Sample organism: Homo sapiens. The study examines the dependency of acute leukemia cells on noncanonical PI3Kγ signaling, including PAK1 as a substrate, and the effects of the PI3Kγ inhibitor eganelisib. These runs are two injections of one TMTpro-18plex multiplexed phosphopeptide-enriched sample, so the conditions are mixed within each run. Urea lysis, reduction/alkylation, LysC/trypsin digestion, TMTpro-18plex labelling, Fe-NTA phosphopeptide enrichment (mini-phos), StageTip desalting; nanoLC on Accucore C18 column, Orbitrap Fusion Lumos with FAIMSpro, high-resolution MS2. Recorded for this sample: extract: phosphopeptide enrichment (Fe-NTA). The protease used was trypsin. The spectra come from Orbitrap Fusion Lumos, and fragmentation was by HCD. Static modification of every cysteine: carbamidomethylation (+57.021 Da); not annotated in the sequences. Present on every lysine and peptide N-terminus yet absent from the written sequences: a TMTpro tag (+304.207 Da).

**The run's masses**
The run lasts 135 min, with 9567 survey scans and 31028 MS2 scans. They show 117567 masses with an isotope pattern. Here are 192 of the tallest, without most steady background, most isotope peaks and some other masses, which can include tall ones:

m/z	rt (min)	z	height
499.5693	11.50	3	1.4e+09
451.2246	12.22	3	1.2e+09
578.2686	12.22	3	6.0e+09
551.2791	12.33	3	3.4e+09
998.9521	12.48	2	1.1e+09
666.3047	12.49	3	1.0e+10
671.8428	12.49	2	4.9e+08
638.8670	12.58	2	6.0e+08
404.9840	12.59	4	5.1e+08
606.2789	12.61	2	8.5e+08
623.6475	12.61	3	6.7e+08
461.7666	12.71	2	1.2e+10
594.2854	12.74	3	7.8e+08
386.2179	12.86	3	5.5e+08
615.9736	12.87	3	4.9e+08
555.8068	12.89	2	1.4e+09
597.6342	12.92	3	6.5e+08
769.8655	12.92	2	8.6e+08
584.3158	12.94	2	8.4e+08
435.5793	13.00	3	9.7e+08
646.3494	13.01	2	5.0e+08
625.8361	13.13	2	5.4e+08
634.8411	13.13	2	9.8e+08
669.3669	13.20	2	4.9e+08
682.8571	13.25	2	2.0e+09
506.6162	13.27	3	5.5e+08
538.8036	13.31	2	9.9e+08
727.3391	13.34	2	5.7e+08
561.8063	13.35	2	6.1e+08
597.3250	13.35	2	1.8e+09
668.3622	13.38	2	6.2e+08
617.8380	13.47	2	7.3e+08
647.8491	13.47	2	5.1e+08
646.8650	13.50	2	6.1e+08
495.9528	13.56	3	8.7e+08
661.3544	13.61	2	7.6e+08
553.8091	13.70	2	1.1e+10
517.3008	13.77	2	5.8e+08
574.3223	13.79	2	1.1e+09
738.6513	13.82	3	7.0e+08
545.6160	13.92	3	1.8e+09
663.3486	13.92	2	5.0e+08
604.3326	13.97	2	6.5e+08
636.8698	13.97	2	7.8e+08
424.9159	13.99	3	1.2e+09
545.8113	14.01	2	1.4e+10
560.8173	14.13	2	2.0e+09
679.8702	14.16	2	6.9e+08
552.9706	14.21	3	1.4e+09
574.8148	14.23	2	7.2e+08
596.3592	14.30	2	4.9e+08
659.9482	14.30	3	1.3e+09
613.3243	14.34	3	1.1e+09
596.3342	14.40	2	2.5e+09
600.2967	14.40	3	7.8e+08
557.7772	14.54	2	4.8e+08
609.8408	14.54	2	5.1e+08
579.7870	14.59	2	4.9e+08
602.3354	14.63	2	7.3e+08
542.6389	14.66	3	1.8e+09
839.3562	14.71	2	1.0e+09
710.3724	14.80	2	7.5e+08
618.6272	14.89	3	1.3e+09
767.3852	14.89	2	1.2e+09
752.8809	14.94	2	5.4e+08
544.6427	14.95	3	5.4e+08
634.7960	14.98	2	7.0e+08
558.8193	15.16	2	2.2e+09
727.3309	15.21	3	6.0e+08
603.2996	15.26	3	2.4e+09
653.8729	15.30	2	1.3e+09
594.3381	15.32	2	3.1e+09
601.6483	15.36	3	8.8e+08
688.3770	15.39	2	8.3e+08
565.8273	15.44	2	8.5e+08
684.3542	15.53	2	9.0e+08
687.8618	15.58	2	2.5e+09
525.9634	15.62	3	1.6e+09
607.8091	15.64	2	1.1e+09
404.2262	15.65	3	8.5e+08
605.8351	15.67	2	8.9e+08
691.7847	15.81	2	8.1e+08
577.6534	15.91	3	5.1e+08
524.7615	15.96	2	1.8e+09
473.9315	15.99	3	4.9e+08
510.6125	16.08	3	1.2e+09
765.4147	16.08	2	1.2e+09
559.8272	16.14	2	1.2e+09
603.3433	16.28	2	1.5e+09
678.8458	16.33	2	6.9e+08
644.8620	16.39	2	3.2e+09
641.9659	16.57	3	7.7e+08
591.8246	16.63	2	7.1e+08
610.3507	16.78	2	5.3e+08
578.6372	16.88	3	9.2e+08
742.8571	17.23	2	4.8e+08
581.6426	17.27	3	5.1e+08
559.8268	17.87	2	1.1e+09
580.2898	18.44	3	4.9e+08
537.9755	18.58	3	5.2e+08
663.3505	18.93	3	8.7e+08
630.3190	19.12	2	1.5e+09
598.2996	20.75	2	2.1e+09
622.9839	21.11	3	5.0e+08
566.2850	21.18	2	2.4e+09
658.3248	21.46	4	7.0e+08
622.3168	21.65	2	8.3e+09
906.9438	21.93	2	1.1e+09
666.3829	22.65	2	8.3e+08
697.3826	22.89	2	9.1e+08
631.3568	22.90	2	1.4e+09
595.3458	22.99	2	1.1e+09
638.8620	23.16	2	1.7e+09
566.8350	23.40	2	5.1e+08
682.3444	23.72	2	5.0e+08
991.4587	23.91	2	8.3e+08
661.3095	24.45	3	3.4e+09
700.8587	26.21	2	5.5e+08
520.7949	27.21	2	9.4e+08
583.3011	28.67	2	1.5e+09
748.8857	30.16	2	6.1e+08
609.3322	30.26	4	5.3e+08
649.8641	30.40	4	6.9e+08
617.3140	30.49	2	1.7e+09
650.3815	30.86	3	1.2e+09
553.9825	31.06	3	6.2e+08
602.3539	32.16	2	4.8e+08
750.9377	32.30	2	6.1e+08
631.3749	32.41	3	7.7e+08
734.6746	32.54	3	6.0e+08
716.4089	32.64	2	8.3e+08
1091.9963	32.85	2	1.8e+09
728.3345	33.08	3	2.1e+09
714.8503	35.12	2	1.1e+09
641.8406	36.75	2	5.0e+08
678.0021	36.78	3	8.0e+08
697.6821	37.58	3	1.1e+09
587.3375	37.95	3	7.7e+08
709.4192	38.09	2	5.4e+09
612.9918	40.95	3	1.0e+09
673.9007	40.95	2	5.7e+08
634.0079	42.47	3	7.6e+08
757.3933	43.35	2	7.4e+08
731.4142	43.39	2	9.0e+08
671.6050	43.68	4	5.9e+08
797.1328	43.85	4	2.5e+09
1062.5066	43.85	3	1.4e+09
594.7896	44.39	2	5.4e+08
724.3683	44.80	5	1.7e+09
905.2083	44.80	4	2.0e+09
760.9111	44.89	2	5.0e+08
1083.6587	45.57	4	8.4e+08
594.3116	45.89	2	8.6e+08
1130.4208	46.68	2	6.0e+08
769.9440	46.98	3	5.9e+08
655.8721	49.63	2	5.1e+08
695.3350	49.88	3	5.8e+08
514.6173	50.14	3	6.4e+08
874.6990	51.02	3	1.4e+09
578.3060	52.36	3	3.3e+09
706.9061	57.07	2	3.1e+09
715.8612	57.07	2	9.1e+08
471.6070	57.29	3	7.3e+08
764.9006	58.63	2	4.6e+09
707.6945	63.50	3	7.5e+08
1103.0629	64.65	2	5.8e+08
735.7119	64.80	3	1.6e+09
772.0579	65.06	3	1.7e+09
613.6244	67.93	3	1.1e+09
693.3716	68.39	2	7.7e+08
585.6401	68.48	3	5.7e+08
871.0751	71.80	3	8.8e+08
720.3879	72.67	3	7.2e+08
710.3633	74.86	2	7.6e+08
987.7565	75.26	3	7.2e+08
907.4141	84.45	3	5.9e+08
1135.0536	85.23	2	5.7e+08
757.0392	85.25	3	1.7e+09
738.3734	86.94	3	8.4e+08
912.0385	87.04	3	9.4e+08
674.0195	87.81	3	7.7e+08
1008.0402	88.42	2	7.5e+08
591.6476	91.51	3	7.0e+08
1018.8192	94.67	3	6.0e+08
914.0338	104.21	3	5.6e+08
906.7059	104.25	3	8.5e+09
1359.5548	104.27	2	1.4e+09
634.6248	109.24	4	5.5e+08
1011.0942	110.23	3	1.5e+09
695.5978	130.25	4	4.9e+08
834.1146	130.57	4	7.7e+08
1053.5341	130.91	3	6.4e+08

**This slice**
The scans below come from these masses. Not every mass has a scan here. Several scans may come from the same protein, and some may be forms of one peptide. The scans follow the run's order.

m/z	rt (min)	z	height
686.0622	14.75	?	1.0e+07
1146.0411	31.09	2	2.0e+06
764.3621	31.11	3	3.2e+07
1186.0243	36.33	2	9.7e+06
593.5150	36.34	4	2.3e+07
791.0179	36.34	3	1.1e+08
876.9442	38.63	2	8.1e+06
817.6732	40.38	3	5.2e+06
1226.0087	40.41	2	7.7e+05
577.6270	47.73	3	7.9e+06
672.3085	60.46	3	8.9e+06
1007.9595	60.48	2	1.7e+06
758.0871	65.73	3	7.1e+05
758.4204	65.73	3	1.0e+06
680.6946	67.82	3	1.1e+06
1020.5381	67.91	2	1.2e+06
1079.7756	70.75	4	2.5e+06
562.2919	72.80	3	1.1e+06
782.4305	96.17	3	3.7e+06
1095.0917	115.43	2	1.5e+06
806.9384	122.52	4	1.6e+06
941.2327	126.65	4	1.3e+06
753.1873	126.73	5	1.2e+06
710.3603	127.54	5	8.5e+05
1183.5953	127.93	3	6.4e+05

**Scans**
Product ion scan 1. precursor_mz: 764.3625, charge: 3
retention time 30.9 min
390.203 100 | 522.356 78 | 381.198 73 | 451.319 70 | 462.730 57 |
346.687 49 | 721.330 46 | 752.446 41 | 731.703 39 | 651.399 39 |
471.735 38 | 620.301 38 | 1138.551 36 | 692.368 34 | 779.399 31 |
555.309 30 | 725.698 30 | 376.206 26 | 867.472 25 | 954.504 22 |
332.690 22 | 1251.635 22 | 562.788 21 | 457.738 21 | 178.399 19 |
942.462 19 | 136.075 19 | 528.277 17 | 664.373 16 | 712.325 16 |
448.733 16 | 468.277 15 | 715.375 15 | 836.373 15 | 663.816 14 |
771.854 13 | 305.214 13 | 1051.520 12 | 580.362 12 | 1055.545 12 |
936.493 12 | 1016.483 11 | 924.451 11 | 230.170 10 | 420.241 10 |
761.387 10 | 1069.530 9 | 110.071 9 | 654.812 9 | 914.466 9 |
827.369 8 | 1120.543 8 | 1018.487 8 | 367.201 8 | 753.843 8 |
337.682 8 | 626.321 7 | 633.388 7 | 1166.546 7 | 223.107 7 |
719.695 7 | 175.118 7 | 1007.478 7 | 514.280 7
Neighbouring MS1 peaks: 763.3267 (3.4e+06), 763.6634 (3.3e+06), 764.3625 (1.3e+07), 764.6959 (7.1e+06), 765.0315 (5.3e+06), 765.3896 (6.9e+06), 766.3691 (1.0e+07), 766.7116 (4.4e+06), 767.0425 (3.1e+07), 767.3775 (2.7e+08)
Potential peptides: {"YSHSYLS(ph)DSDTEAK": 0.99}
Annotation: 110.071 = H immonium, 136.075 = Y immonium, 305.214 = cleaved tag, 337.682 = b3-H2O^2+, 346.687 = b3^2+, 381.198 = b4-H2O^2+, 390.203 = b4^2+, 451.319 = y1, 462.730 = b5-H2O^2+, 468.277 = b1, 471.735 = b5^2+, 522.356 = y2, 528.277 = b6^2+, 555.309 = b2, 562.788 = b7-H3PO4^2+, 620.301 = b8-H3PO4^2+, 626.321 = y9-H3PO4^2+, 633.388 = y3-H2O, 651.399 = y3, 663.816 = b9-H3PO4^2+, 664.373 = a3, 692.368 = b3, 721.330 = b10-H3PO4^2+, 731.703 = p-H3PO4^3+, 752.446 = y4, 761.387 = b4-H2O, 771.854 = b11-H3PO4^2+, 779.399 = b4, 836.373 = b12-H3PO4^2+, 867.472 = y5, 914.466 = a5, 924.451 = b5-H2O, 936.493 = y6-H2O, 942.462 = b5, 954.504 = y6, 1051.520 = y7-H2O, 1055.545 = b6, 1069.530 = y7, 1138.551 = y8-H3PO4, 1251.635 = y9-H3PO4

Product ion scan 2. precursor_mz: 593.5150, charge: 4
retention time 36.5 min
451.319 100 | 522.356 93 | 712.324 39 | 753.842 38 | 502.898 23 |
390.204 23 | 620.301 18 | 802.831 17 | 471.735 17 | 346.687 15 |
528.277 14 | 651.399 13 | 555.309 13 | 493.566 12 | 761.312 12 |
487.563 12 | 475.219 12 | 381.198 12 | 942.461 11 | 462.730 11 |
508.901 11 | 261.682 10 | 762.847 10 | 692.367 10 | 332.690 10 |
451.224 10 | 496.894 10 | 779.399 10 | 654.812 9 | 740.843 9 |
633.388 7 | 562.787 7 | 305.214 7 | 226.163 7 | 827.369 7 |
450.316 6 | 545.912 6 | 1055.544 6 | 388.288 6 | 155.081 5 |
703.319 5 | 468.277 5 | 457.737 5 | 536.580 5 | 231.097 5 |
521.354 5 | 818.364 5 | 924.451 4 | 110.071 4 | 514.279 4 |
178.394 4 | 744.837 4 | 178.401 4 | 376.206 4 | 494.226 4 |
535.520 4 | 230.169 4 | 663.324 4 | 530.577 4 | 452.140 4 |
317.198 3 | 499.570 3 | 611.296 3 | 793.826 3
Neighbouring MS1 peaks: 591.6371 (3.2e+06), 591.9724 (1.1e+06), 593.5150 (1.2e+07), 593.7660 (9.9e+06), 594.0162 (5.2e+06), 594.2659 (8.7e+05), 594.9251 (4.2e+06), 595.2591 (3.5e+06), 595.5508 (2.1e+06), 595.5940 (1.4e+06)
Compared with scan 1, the neutral mass is about 79.97 Da heavier. Shared peaks include that scan's b4^2+, b5, b5^2+, b6, b6^2+, y1, y2 and y3.
Potential peptides: {"YSHSYLS(ph)DS(ph)DTEAK": 0.90, "YSHSYLS(ph)DSDT(ph)EAK": 0.05}
The peaks do not settle the modification site.
Annotation under the best match: 110.071 = H immonium, 226.163 = y1^2+, 231.097 = internal-TE, 261.682 = y2^2+, 305.214 = cleaved tag, 317.198 = y3-H2O^2+, 346.687 = b3^2+, 381.198 = b4-H2O^2+, 390.204 = b4^2+, 451.319 = y1, 462.730 = b5-H2O^2+, 468.277 = b1, 471.735 = b5^2+, 522.356 = y2, 528.277 = b6^2+, 555.309 = b2, 562.787 = b7-H3PO4^2+, 620.301 = b8-H3PO4^2+, 633.388 = y3-H2O, 651.399 = y3, 692.367 = b3, 761.312 = b10-H3PO4^2+, 779.399 = b4, 924.451 = b5-H2O, 942.461 = b5, 1055.544 = b6

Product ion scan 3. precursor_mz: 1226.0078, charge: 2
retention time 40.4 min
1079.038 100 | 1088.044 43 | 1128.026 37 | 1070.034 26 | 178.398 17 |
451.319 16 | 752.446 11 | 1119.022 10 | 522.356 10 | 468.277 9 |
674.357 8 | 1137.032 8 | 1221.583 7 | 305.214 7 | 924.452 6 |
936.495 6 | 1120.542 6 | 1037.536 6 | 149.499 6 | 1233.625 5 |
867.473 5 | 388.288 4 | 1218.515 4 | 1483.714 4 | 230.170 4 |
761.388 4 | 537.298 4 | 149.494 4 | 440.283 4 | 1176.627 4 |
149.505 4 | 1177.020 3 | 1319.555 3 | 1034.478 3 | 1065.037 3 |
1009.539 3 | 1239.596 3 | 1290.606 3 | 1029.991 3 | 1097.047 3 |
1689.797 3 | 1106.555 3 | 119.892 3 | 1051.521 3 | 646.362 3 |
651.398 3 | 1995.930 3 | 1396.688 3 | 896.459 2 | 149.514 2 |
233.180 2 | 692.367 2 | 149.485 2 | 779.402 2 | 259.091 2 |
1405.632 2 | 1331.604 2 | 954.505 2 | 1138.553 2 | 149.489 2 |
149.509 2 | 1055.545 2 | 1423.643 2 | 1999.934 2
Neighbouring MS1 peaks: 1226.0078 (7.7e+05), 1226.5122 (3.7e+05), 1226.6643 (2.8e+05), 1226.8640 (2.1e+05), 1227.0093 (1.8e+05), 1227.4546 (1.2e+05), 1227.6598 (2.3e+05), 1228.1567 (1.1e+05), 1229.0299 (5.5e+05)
Relative to scan 2, the neutral mass is about 79.97 Da heavier. Recurring here: that scan's b1, b3, y1, y2 and y3.
Potential peptides: {"YSHS(ph)YLS(ph)DS(ph)DTEAK": 0.85, "YS(ph)HSYLS(ph)DS(ph)DTEAK": 0.15}
The peaks do not settle the modification site.
Annotation under the best match: 305.214 = cleaved tag, 440.283 = a1, 451.319 = y1, 468.277 = b1, 522.356 = y2, 537.298 = b2-H2O, 651.398 = y3, 674.357 = b3-H2O, 692.367 = b3, 752.446 = y4, 761.388 = b4-H3PO4, 867.473 = y5, 924.452 = b5-H3PO4, 936.495 = y6-H3PO4, 1034.478 = y6, 1037.536 = b6-H3PO4, 1051.521 = y7-H3PO4, 1177.020 = p-H3PO4^2+, 1218.515 = y8-H3PO4, 1319.555 = b8-H3PO4, 1331.604 = y9-H3PO4

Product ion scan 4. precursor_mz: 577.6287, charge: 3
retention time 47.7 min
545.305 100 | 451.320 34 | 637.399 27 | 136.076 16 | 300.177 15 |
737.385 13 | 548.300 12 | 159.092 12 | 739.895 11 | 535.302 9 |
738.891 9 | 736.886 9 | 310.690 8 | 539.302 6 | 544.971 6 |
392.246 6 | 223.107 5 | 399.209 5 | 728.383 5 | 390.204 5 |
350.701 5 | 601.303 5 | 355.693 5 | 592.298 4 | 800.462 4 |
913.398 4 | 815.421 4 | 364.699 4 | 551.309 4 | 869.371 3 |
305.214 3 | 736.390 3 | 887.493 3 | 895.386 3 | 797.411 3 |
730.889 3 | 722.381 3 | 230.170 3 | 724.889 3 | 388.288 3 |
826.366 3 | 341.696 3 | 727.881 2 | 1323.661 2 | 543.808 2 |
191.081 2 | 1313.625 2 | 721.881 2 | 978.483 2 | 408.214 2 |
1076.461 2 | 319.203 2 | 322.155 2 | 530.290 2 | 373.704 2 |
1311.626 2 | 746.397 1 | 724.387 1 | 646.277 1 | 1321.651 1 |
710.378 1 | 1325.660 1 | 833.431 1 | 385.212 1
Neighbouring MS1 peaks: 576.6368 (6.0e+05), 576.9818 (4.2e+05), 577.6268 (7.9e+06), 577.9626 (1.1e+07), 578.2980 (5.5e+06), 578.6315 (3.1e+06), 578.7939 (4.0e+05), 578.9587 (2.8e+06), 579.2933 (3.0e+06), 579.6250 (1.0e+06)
Potential peptides: {"SSS(ph)PTSYWK": 0.70, "SS(ph)SPTSYWK": 0.30}
The peaks do not settle the modification site.
Annotation under the best match: 136.076 = Y immonium, 159.092 = W immonium, 305.214 = cleaved tag, 310.690 = y2-NH3^2+, 319.203 = y2^2+, 392.246 = b1, 451.320 = y1, 544.971 = p-H3PO4^3+, 548.300 = b3-H3PO4, 637.399 = y2, 646.277 = b3, 746.397 = b5-H3PO4, 800.462 = y3, 826.366 = b5-H2O, 833.431 = b6-H3PO4, 887.493 = y4, 913.398 = b6-H2O, 1076.461 = b7-H2O

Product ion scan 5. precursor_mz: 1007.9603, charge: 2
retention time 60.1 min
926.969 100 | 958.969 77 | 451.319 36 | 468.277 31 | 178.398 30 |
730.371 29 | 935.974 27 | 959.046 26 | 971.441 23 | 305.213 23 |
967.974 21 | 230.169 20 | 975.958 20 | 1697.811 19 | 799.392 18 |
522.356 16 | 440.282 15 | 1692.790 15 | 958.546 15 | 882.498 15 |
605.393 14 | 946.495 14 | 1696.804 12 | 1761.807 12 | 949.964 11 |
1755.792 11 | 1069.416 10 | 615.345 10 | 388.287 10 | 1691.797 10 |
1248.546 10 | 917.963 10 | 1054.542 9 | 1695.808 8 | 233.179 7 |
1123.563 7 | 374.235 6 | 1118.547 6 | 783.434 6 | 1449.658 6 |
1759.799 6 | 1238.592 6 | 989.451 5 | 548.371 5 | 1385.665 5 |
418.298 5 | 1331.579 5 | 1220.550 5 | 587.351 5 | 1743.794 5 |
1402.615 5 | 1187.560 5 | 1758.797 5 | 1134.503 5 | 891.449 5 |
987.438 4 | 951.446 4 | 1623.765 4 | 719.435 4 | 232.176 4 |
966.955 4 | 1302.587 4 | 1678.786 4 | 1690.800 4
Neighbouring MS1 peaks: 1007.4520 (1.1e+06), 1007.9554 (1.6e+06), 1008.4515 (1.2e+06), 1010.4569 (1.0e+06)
Potential peptides: {"YFDS(ph)GDYNM(ox)AK": 0.99}
Annotation: 305.213 = cleaved tag, 440.282 = a1, 451.319 = y1, 468.277 = b1, 522.356 = y2, 587.351 = a2, 605.393 = y3-CH4SO, 615.345 = b2, 719.435 = y4-CH4SO, 730.371 = b3, 783.434 = y4, 799.392 = b4-H3PO4, 882.498 = y5-CH4SO, 946.495 = y5, 958.969 = p-H3PO4^2+, 971.441 = b6-H3PO4, 975.958 = p-CH4SO^2+, 1054.542 = y7-CH4SO, 1069.416 = b6, 1118.547 = y7, 1134.503 = b7-H3PO4, 1187.560 = y8-H3PO4, 1248.546 = b8-H3PO4, 1302.587 = y9-H3PO4, 1449.658 = y10-H3PO4

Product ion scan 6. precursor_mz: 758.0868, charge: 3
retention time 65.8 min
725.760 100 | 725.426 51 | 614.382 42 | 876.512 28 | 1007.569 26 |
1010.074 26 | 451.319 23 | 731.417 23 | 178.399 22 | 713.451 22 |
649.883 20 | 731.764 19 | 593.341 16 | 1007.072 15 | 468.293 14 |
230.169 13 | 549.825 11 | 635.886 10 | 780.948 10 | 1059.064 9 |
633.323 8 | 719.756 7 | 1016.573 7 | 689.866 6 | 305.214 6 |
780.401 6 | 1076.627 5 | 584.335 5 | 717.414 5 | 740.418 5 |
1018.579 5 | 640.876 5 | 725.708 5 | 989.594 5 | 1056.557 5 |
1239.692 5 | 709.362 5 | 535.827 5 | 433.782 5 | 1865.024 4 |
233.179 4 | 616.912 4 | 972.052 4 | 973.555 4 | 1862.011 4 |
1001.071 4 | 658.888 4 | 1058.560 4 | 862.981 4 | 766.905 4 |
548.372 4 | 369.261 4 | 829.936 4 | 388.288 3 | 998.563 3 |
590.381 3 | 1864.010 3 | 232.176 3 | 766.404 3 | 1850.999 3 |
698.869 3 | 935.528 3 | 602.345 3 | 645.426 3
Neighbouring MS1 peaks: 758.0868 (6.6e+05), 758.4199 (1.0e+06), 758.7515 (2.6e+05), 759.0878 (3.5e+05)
Potential peptides: {"KES(ph)YSIYVYK": 0.99}
Annotation: 305.214 = cleaved tag, 369.261 = b1^2+, 433.782 = b2^2+, 451.319 = y1, 468.293 = b3-H3PO4^2+, 549.825 = b4-H3PO4^2+, 593.341 = b5-H3PO4^2+, 614.382 = y2, 633.323 = b5-H2O^2+, 649.883 = b6-H3PO4^2+, 689.866 = b6-H2O^2+, 698.869 = b6^2+, 713.451 = y3, 725.426 = p-H3PO4^3+, 725.760 = p-H3PO4^3+ 13C, 731.417 = b7-H3PO4^2+, 780.401 = b7^2+, 780.948 = b8-H3PO4^2+, 829.936 = b8^2+, 876.512 = y4, 989.594 = y5, 1076.627 = y6, 1239.692 = y7

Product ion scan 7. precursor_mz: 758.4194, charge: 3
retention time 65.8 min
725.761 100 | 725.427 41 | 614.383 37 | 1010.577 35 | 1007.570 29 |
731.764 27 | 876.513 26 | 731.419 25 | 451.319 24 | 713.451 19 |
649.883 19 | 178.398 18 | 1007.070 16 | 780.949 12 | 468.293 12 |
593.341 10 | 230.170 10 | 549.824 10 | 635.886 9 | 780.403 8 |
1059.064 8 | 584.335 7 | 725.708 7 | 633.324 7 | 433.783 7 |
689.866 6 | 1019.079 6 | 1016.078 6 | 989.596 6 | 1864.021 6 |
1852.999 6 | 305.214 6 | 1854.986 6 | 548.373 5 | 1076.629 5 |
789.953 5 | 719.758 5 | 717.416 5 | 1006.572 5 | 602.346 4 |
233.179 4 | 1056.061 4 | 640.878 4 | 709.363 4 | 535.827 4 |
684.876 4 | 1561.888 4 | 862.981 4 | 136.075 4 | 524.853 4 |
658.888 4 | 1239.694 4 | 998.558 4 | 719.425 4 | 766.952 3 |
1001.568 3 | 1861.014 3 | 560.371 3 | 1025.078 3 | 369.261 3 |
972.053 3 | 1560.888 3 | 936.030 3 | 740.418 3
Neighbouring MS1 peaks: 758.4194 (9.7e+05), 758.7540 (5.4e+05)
Potential peptides: {"KES(ph)YSIYVYK with an M+1 precursor": 0.98}
Annotation: 136.075 = Y immonium, 305.214 = cleaved tag, 369.261 = b1^2+, 433.783 = b2^2+, 451.319 = y1, 468.293 = b3-H3PO4^2+, 549.824 = b4-H3PO4^2+, 593.341 = b5-H3PO4^2+, 614.383 = y2, 633.324 = b5-H2O^2+, 649.883 = b6-H3PO4^2+, 689.866 = b6-H2O^2+, 713.451 = y3, 725.427 = p-H3PO4^3+, 725.761 = p-H3PO4^3+ 13C, 731.419 = b7-H3PO4^2+, 780.403 = b7^2+, 780.949 = b8-H3PO4^2+, 876.513 = y4, 989.596 = y5, 1076.629 = y6, 1239.694 = y7, 1560.888 = b8-H3PO4, 1561.888 = b8-H3PO4 13C

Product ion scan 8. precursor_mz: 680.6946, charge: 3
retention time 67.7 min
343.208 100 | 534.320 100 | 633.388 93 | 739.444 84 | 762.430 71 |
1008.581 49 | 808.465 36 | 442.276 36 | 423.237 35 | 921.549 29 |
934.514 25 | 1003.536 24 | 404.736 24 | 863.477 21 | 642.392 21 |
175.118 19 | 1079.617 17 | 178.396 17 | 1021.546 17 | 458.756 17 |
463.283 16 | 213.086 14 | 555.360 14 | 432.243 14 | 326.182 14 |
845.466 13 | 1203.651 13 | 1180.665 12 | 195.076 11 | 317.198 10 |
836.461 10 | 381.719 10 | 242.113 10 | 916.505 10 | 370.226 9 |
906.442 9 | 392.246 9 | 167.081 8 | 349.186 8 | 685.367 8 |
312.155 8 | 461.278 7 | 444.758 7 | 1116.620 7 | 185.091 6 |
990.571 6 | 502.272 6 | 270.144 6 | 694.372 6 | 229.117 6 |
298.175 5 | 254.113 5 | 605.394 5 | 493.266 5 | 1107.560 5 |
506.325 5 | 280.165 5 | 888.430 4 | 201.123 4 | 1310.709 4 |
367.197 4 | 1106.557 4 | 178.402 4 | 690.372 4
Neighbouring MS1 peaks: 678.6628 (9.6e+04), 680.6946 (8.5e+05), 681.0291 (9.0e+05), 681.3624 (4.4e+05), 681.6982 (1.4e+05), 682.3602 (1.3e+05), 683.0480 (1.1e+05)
Potential peptides: {"SAAVETASLS(ph)PSLVPAR": 0.99}
Annotation: 167.081 = internal-PS-H2O, 175.118 = y1, 185.091 = internal-PS, 201.123 = internal-SL, 229.117 = internal-VE, 280.165 = internal-PSL-H2O, 298.175 = internal-PSL, 326.182 = y3-NH3, 343.208 = y3, 370.226 = y7^2+, 392.246 = b1, 404.736 = y8-H3PO4^2+, 442.276 = y4, 461.278 = y9-H3PO4^2+, 463.283 = b2, 506.325 = a3, 534.320 = b3, 555.360 = y5, 605.394 = a4, 633.388 = b4, 642.392 = y6, 739.444 = y7, 762.430 = b5, 808.465 = y8-H3PO4, 845.466 = b6-H2O, 863.477 = b6, 888.430 = y8-H2O, 906.442 = y8, 916.505 = b7-H2O, 921.549 = y9-H3PO4, 934.514 = b7, 1003.536 = b8-H2O, 1008.581 = y10-H3PO4, 1021.546 = b8, 1079.617 = y11-H3PO4, 1106.557 = y10, 1107.560 = y10 13C, 1116.620 = b9-H2O, 1180.665 = y12-H3PO4, 1203.651 = b10-H3PO4

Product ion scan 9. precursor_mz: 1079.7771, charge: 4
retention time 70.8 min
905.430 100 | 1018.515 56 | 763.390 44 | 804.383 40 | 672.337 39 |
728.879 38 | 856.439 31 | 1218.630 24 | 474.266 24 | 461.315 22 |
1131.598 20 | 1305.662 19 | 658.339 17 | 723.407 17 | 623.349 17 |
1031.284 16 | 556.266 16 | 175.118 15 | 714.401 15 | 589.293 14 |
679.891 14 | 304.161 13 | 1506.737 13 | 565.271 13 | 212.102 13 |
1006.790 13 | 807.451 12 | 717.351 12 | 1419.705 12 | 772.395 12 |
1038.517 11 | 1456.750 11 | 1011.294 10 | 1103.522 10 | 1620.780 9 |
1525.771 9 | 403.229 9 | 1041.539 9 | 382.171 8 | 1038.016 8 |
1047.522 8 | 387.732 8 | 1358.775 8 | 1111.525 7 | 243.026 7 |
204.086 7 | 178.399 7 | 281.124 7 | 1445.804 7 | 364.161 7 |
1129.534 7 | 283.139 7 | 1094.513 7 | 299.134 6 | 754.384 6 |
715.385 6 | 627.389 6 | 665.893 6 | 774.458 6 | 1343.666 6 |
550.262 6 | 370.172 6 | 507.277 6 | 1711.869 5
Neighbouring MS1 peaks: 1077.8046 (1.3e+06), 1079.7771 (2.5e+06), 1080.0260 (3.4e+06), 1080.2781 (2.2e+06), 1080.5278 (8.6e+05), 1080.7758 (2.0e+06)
Potential peptides: {"RPS(ph)FSSTPVISPAPNSTPANSNTNSNSSLITSQDAVER with an M+1 precursor": 0.75, "RPSFSST(ph)PVISPAPNSTPANSNTNSNSSLITSQDAVER with an M+1 precursor": 0.05, "something unlisted": 0.20}
The peaks do not settle the modification site.
Annotation under the best match: 175.118 = y1, 212.102 = internal-PN, 281.124 = internal-PNS-H2O, 283.139 = internal-APN, 299.134 = internal-PNS, 304.161 = y2, 370.172 = internal-APNS, 387.732 = b4-H3PO4^2+, 403.229 = y3, 461.315 = b1, 474.266 = y4, 565.271 = b7-H2O^2+, 589.293 = y5, 623.349 = b9-H3PO4^2+, 627.389 = b3-H3PO4, 672.337 = b9^2+, 679.891 = b10-H3PO4^2+, 717.351 = y6, 723.407 = b11-H3PO4^2+, 728.879 = b10^2+, 763.390 = b11-H2O^2+, 772.395 = b11^2+, 774.458 = b4-H3PO4, 804.383 = y7, 807.451 = b13-H3PO4^2+, 856.439 = b13^2+, 905.430 = y8, 1018.515 = y9, 1047.522 = b17-NH3^2+, 1094.513 = y21-NH3^2+, 1129.534 = b7-H2O, 1131.598 = y10, 1218.630 = y11, 1305.662 = y12, 1343.666 = b9, 1358.775 = b10-H3PO4, 1419.705 = y13, 1445.804 = b11-H3PO4, 1456.750 = b10, 1506.737 = y14, 1525.771 = b11-H2O, 1620.780 = y15, 1711.869 = b13

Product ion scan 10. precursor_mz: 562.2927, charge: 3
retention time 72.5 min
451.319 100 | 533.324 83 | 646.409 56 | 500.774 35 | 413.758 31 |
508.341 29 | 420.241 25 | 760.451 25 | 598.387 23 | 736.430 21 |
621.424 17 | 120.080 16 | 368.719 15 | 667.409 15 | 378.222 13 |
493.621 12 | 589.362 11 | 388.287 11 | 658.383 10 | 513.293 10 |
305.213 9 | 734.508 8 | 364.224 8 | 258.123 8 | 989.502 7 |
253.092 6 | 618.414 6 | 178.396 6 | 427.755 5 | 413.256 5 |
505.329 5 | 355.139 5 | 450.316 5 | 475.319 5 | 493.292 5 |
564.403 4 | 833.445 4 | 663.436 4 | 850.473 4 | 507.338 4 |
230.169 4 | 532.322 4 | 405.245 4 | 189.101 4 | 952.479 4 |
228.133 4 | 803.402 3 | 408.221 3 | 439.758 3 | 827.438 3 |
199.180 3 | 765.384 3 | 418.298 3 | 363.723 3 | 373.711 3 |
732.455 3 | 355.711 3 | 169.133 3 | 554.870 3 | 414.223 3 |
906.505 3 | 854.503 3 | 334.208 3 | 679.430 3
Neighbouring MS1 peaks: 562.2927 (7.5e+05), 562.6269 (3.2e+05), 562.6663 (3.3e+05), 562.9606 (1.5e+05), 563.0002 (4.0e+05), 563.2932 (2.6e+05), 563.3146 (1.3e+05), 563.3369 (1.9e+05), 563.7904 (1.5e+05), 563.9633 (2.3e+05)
Potential peptides: {"DLLNCS(ph)FK": 0.99}
Annotation: 120.080 = F immonium, 228.133 = internal-LN, 305.213 = cleaved tag, 334.208 = y3-H3PO4^2+, 414.223 = y4-H3PO4^2+, 420.241 = b1, 451.319 = y1, 505.329 = a2, 533.324 = b2, 598.387 = y2, 618.414 = a3, 646.409 = b3, 667.409 = y3-H3PO4, 732.455 = a4, 760.451 = b4, 765.384 = y3, 827.438 = y4-H3PO4, 989.502 = b6-H3PO4

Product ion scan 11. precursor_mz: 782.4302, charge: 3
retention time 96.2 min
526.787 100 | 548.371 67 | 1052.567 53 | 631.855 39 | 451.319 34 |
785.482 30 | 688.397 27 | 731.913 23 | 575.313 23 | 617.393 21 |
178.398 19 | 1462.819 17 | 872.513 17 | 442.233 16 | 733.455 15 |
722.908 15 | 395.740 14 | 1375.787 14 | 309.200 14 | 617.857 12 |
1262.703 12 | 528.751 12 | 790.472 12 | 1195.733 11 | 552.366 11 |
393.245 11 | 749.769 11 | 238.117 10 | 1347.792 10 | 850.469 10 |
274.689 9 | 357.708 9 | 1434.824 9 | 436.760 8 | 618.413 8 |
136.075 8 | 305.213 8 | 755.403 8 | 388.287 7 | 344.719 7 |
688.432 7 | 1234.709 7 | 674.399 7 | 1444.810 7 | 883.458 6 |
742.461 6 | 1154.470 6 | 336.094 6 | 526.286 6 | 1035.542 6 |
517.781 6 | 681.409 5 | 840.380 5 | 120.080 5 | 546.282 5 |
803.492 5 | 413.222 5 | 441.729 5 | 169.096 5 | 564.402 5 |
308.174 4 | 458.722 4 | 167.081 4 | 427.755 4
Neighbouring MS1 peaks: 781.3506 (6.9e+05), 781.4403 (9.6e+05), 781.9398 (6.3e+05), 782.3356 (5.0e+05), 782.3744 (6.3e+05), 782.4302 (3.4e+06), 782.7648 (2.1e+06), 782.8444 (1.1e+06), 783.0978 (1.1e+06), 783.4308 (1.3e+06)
Potential peptides: {"RTLDFDPLLSPAS(ph)PK": 0.99}
Annotation: 120.080 = F immonium, 169.096 = internal-PA, 274.689 = y2^2+, 305.213 = cleaved tag, 309.200 = y3-H3PO4^2+, 336.094 = internal-PAS(ph), 344.719 = y4-H3PO4^2+, 393.245 = y5-H3PO4^2+, 395.740 = b4^2+, 436.760 = y6-H3PO4^2+, 442.233 = y5^2+, 451.319 = y1, 517.781 = b6-H2O^2+, 526.787 = b6^2+, 548.371 = y2, 575.313 = b7^2+, 617.393 = y3-H3PO4, 631.855 = b8^2+, 688.397 = b9^2+, 688.432 = y4-H3PO4, 722.908 = b10-H2O^2+, 731.913 = b10^2+, 749.769 = p-H3PO4^3+, 785.482 = y5-H3PO4, 790.472 = b4, 850.469 = b13-H3PO4^2+, 872.513 = y6-H3PO4, 883.458 = y5, 1035.542 = b6-NH3, 1052.567 = b6, 1195.733 = y9-H3PO4, 1234.709 = a8, 1262.703 = b8, 1347.792 = a9, 1375.787 = b9, 1434.824 = a10, 1444.810 = b10-H2O, 1462.819 = b10

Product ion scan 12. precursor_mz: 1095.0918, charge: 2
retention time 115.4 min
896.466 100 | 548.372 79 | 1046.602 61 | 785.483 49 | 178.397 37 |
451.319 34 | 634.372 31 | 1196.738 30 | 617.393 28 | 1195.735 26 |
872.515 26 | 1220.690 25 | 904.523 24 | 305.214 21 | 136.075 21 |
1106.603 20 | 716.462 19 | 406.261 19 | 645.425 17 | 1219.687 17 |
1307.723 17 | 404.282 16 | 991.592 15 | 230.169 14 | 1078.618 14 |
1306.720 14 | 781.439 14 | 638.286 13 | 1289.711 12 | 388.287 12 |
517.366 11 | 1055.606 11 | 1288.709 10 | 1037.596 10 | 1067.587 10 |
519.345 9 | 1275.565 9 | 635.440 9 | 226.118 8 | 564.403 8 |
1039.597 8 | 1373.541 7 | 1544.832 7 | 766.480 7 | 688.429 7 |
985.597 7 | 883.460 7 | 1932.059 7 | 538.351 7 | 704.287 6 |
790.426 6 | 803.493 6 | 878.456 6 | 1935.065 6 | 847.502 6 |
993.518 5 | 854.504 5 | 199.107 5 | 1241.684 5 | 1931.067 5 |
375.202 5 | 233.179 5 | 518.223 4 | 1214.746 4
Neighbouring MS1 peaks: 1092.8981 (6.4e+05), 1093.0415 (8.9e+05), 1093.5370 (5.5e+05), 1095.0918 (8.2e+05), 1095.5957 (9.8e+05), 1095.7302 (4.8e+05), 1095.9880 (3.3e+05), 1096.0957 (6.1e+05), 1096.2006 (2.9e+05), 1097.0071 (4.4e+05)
Against scan 11, the neutral mass is about 156.10 Da lighter. Shared peaks include that scan's y1, y2 and y5. Moved by the same mass: scan 11's b4 to 634.372 (b3 here), b6 to 896.466 (b5 here), b8 to 1106.603 (b7 here), b9 to 1219.687 (b8 here), b10 to 1306.720 (b9 here).
Potential peptides: {"TLDFDPLLSPAS(ph)PK": 0.99}
Annotation: 305.214 = cleaved tag, 406.261 = b1, 451.319 = y1, 519.345 = b2, 548.372 = y2, 617.393 = y3-H3PO4, 634.372 = b3, 688.429 = y4-H3PO4, 781.439 = b4, 785.483 = y5-H3PO4, 872.515 = y6-H3PO4, 878.456 = b5-H2O, 883.460 = y5, 896.466 = b5, 985.597 = y7-H3PO4, 993.518 = b6, 1106.603 = b7, 1195.735 = y9-H3PO4, 1196.738 = y9-H3PO4 13C, 1219.687 = b8, 1220.690 = b8 13C, 1288.709 = b9-H2O, 1289.711 = b9-H2O 13C, 1306.720 = b9, 1307.723 = b9 13C

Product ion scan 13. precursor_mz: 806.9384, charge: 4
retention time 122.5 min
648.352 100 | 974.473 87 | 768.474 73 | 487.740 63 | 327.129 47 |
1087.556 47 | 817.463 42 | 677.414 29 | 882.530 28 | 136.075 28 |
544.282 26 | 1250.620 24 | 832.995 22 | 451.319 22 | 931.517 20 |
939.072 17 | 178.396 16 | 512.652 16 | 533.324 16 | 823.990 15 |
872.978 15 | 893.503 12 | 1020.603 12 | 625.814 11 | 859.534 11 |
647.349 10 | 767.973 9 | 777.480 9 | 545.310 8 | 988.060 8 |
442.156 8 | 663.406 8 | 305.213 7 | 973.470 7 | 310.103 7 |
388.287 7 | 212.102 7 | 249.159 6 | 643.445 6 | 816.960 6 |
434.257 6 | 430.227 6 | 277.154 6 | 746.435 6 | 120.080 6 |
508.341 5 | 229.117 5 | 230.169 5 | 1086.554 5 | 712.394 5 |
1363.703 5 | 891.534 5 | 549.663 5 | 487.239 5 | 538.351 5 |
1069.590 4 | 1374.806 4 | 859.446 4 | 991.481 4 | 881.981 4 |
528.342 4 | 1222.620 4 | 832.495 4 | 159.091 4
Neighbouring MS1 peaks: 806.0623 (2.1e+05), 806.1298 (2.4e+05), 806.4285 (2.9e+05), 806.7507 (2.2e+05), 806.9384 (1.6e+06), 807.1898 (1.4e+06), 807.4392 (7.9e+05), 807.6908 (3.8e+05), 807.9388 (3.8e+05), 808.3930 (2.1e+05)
Potential peptides: {"EVDPNDLYIVEPLKFS(ph)PEK": 0.99}
Annotation: 120.080 = F immonium, 136.075 = Y immonium, 212.102 = internal-PN, 229.117 = internal-DL, 249.159 = internal-LY-CO, 277.154 = internal-LY, 305.213 = cleaved tag, 327.129 = internal-DPN, 434.257 = b1, 442.156 = internal-DPND, 451.319 = y1, 487.239 = y5-H2O^2+, 533.324 = b2, 545.310 = y8^3+, 643.445 = internal-PLK, 648.352 = b3, 663.406 = y6-H3PO4^2+, 677.414 = y3, 712.394 = y6^2+, 746.435 = y4-H3PO4, 768.474 = y8-H3PO4^2+, 817.463 = y8^2+, 832.995 = y9-H3PO4^2+, 859.446 = b5, 872.978 = y9-H2O^2+, 881.981 = y9^2+, 882.530 = y10-H3PO4^2+, 893.503 = y5-H3PO4, 931.517 = y10^2+, 939.072 = y11-H3PO4^2+, 973.470 = y5-H2O, 974.473 = b6, 988.060 = y11^2+, 991.481 = y5, 1020.603 = y12-H3PO4^2+, 1069.590 = y12^2+, 1087.556 = b7, 1222.620 = a8, 1250.620 = b8, 1363.703 = b9

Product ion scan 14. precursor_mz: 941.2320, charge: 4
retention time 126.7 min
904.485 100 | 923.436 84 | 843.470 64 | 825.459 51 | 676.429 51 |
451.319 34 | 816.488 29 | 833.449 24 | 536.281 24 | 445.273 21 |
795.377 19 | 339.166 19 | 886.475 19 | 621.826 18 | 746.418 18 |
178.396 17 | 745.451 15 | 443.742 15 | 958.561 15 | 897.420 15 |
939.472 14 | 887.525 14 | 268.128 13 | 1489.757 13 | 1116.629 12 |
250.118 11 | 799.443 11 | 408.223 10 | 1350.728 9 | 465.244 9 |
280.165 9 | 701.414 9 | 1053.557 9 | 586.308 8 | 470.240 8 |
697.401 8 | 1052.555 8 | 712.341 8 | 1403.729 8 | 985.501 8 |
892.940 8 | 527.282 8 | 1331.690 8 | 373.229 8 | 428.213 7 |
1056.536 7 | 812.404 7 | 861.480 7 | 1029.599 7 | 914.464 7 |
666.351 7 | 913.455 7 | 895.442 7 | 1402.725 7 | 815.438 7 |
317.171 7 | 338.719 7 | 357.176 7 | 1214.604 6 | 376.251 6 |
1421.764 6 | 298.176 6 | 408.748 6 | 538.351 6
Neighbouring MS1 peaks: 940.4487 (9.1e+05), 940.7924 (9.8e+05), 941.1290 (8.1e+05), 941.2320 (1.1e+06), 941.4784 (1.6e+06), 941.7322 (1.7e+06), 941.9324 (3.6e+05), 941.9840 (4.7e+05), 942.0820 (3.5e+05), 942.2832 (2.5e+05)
Potential peptides: {"CAPLSAPTSAAASPLSAAAATAASFSAAAAS(ph)PQK": 0.99}
Annotation: 280.165 = internal-PLS-H2O, 298.176 = internal-PLS, 338.719 = y3^2+, 357.176 = internal-SAPT, 373.229 = y4-H3PO4^2+, 408.748 = y5-H3PO4^2+, 428.213 = internal-PTSAA, 451.319 = y1, 465.244 = b1, 536.281 = b2, 676.429 = y3, 745.451 = y4-H3PO4, 746.418 = b4, 815.438 = b5-H2O, 816.488 = y5-H3PO4, 833.449 = b5, 886.475 = b6-H2O, 887.525 = y6-H3PO4, 904.485 = b6, 914.464 = y5, 958.561 = y7-H3PO4, 985.501 = y6, 1029.599 = y8-H3PO4, 1056.536 = y7, 1116.629 = y9-H3PO4, 1214.604 = y9, 1331.690 = b11, 1350.728 = y11-H3PO4, 1402.725 = b12, 1403.729 = b12 13C, 1421.764 = y12-H3PO4, 1489.757 = b13

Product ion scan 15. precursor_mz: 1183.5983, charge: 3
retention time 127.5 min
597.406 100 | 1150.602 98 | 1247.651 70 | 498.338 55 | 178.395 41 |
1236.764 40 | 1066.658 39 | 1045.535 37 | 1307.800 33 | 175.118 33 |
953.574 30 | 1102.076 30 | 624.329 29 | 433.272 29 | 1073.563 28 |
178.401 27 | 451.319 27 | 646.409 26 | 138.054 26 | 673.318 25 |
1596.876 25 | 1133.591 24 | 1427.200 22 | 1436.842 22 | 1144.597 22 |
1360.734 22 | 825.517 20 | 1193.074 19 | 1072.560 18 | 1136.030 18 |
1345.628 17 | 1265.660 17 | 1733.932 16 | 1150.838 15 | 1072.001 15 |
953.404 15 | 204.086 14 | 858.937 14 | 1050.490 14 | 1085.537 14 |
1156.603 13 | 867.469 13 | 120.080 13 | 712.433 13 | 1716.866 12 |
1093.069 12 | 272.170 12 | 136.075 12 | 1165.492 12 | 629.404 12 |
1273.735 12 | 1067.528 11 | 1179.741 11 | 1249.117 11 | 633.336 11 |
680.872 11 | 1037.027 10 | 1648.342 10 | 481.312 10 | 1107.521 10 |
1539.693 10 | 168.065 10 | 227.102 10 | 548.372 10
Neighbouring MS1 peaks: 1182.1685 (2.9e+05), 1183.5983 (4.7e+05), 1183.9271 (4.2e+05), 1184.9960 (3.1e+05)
Potential peptides: {"RVS(ph)SSSELDLPSGDHCEAGLLQLDVPLLR with an M+1 precursor": 0.35, "RVSSS(ph)SELDLPSGDHCEAGLLQLDVPLLR with an M+1 precursor": 0.20, "RVSS(ph)SSELDLPSGDHCEAGLLQLDVPLLR with an M+1 precursor": 0.20, "RVSSSS(ph)ELDLPSGDHCEAGLLQLDVPLLR with an M+1 precursor": 0.20}
The peaks do not settle the modification site.
Annotation under the best match: 175.118 = y1, 481.312 = y4-NH3, 498.338 = y4, 597.406 = y5, 624.329 = b9-H3PO4^2+, 629.404 = b3-H3PO4, 673.318 = b9^2+, 680.872 = b10-H3PO4^2+, 712.433 = y6, 825.517 = y7, 858.937 = b14-H3PO4^2+, 867.469 = y15^2+, 953.574 = y8, 1037.027 = y19-NH3^2+, 1045.535 = y19^2+, 1066.658 = y9, 1072.001 = b17-H3PO4^2+, 1093.069 = y20-H2O^2+, 1102.076 = y20^2+, 1107.521 = b18-H3PO4^2+, 1136.030 = b19-H3PO4^2+, 1150.602 = p-H3PO4^3+, 1179.741 = y10, 1236.764 = y11, 1247.651 = b9-H3PO4, 1249.117 = b21-H3PO4^2+, 1307.800 = y12, 1345.628 = b9, 1360.734 = b10-H3PO4, 1427.200 = b24-H3PO4^2+, 1436.842 = y13, 1596.876 = y14, 1716.866 = b14-H3PO4, 1733.932 = y15

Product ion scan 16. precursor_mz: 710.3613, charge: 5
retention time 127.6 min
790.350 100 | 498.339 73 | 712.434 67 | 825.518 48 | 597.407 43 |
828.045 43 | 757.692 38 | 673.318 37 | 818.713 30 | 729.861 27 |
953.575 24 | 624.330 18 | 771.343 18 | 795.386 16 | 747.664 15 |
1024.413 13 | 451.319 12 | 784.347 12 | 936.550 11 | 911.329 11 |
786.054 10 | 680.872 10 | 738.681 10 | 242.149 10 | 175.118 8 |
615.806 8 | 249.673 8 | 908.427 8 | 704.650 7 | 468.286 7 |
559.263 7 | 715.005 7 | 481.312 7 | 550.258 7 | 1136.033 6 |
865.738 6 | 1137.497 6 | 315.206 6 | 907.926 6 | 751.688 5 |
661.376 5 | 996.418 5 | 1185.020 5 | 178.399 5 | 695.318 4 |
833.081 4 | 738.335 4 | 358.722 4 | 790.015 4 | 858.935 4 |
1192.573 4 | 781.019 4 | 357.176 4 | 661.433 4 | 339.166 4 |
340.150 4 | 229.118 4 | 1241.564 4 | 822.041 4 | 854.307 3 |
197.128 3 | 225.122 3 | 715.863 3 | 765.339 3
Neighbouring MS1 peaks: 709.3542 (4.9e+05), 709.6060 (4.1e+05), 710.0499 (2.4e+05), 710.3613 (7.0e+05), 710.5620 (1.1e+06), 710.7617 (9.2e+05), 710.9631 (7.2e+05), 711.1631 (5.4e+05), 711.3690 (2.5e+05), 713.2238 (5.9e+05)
Potential peptides: {"RVS(ph)SSSELDLPSGDHCEAGLLQLDVPLLR": 0.80, "RVSS(ph)SSELDLPSGDHCEAGLLQLDVPLLR": 0.15}
The peaks do not settle the modification site.
Annotation under the best match: 175.118 = y1, 197.128 = internal-VP, 229.118 = internal-LD, 242.149 = internal-LQ, 249.673 = y4^2+, 315.206 = b3-H3PO4^2+, 357.176 = internal-QLD, 358.722 = b4-H3PO4^2+, 468.286 = y8-H2O^2+, 481.312 = y4-NH3, 498.339 = y4, 550.258 = b7-H2O^2+, 559.263 = b7^2+, 597.407 = y5, 615.806 = b8^2+, 624.330 = b9-H3PO4^2+, 673.318 = b9^2+, 680.872 = b10-H3PO4^2+, 704.650 = b16^3+, 712.434 = y6, 729.861 = b10^2+, 747.664 = b17^3+, 771.343 = b18^3+, 790.350 = b19^3+, 825.518 = y7, 828.045 = b20^3+, 858.935 = b14-H3PO4^2+, 865.738 = b21^3+, 907.926 = b14^2+, 908.427 = b22^3+, 936.550 = y8-NH3, 953.575 = y8, 1136.033 = b19-H3PO4^2+, 1185.020 = b19^2+, 1192.573 = b20-H3PO4^2+, 1241.564 = b20^2+

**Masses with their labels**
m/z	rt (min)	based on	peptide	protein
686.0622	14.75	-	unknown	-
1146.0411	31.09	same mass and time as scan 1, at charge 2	YSHSYLS(ph)DSDTEAK	MYO18A
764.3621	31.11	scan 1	YSHSYLS(ph)DSDTEAK	MYO18A
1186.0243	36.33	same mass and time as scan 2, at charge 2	YSHSYLS(ph)DS(ph)DTEAK (site uncertain)	MYO18A
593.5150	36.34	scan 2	YSHSYLS(ph)DS(ph)DTEAK (site uncertain)	MYO18A
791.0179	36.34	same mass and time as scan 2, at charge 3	YSHSYLS(ph)DS(ph)DTEAK (site uncertain)	MYO18A
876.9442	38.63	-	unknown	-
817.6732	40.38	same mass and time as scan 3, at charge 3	YSHS(ph)YLS(ph)DS(ph)DTEAK (site uncertain)	MYO18A
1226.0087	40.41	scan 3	YSHS(ph)YLS(ph)DS(ph)DTEAK (site uncertain)	MYO18A
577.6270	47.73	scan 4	SSS(ph)PTSYWK (site uncertain)	MYO18A
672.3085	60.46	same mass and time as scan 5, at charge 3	YFDS(ph)GDYNM(ox)AK	ENSA (or a close relative)
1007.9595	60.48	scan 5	YFDS(ph)GDYNM(ox)AK	ENSA (or a close relative)
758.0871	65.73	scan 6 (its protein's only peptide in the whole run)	KES(ph)YSIYVYK	H2BC26 (or a close relative) (rests on one peptide)
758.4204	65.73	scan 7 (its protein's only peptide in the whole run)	KES(ph)YSIYVYK with an M+1 precursor	H2BC26 (or a close relative) (rests on one peptide)
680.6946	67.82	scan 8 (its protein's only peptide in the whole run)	SAAVETASLS(ph)PSLVPAR	CLEC16A (rests on one peptide)
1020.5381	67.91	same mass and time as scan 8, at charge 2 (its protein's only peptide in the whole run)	SAAVETASLS(ph)PSLVPAR	CLEC16A (rests on one peptide)
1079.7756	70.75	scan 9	RPS(ph)FSSTPVISPAPNSTPANSNTNSNSSLITSQDAVER with an M+1 precursor (site uncertain)	SBNO1
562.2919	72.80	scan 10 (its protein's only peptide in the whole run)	DLLNCS(ph)FK	NAMPT (rests on one peptide)
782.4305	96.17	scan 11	RTLDFDPLLSPAS(ph)PK	AKIRIN2
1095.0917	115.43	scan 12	TLDFDPLLSPAS(ph)PK	AKIRIN2
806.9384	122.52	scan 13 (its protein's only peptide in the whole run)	EVDPNDLYIVEPLKFS(ph)PEK	SUCO (rests on one peptide)
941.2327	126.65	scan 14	CAPLSAPTSAAASPLSAAAATAASFSAAAAS(ph)PQK	AKIRIN2
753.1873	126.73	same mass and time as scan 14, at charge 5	CAPLSAPTSAAASPLSAAAATAASFSAAAAS(ph)PQK	AKIRIN2
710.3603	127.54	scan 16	RVS(ph)SSSELDLPSGDHCEAGLLQLDVPLLR (site uncertain)	MYO18A
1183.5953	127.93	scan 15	RVS(ph)SSSELDLPSGDHCEAGLLQLDVPLLR with an M+1 precursor (site uncertain)	MYO18A

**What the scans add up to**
- Scans 1, 2, 3, 4, 15 and 16: 3 peptides of Unconventional myosin-XVIIIa (MYO18A, Q92614). These scans cover residues 1065-1093, 2005-2013 and 2035-2048 of its 2054 residues.
- Scans 11, 12 and 14: 3 peptides of Akirin-2 (AKIRIN2, Q53H80). These scans cover residues 9-23 and 27-60 of its 203 residues.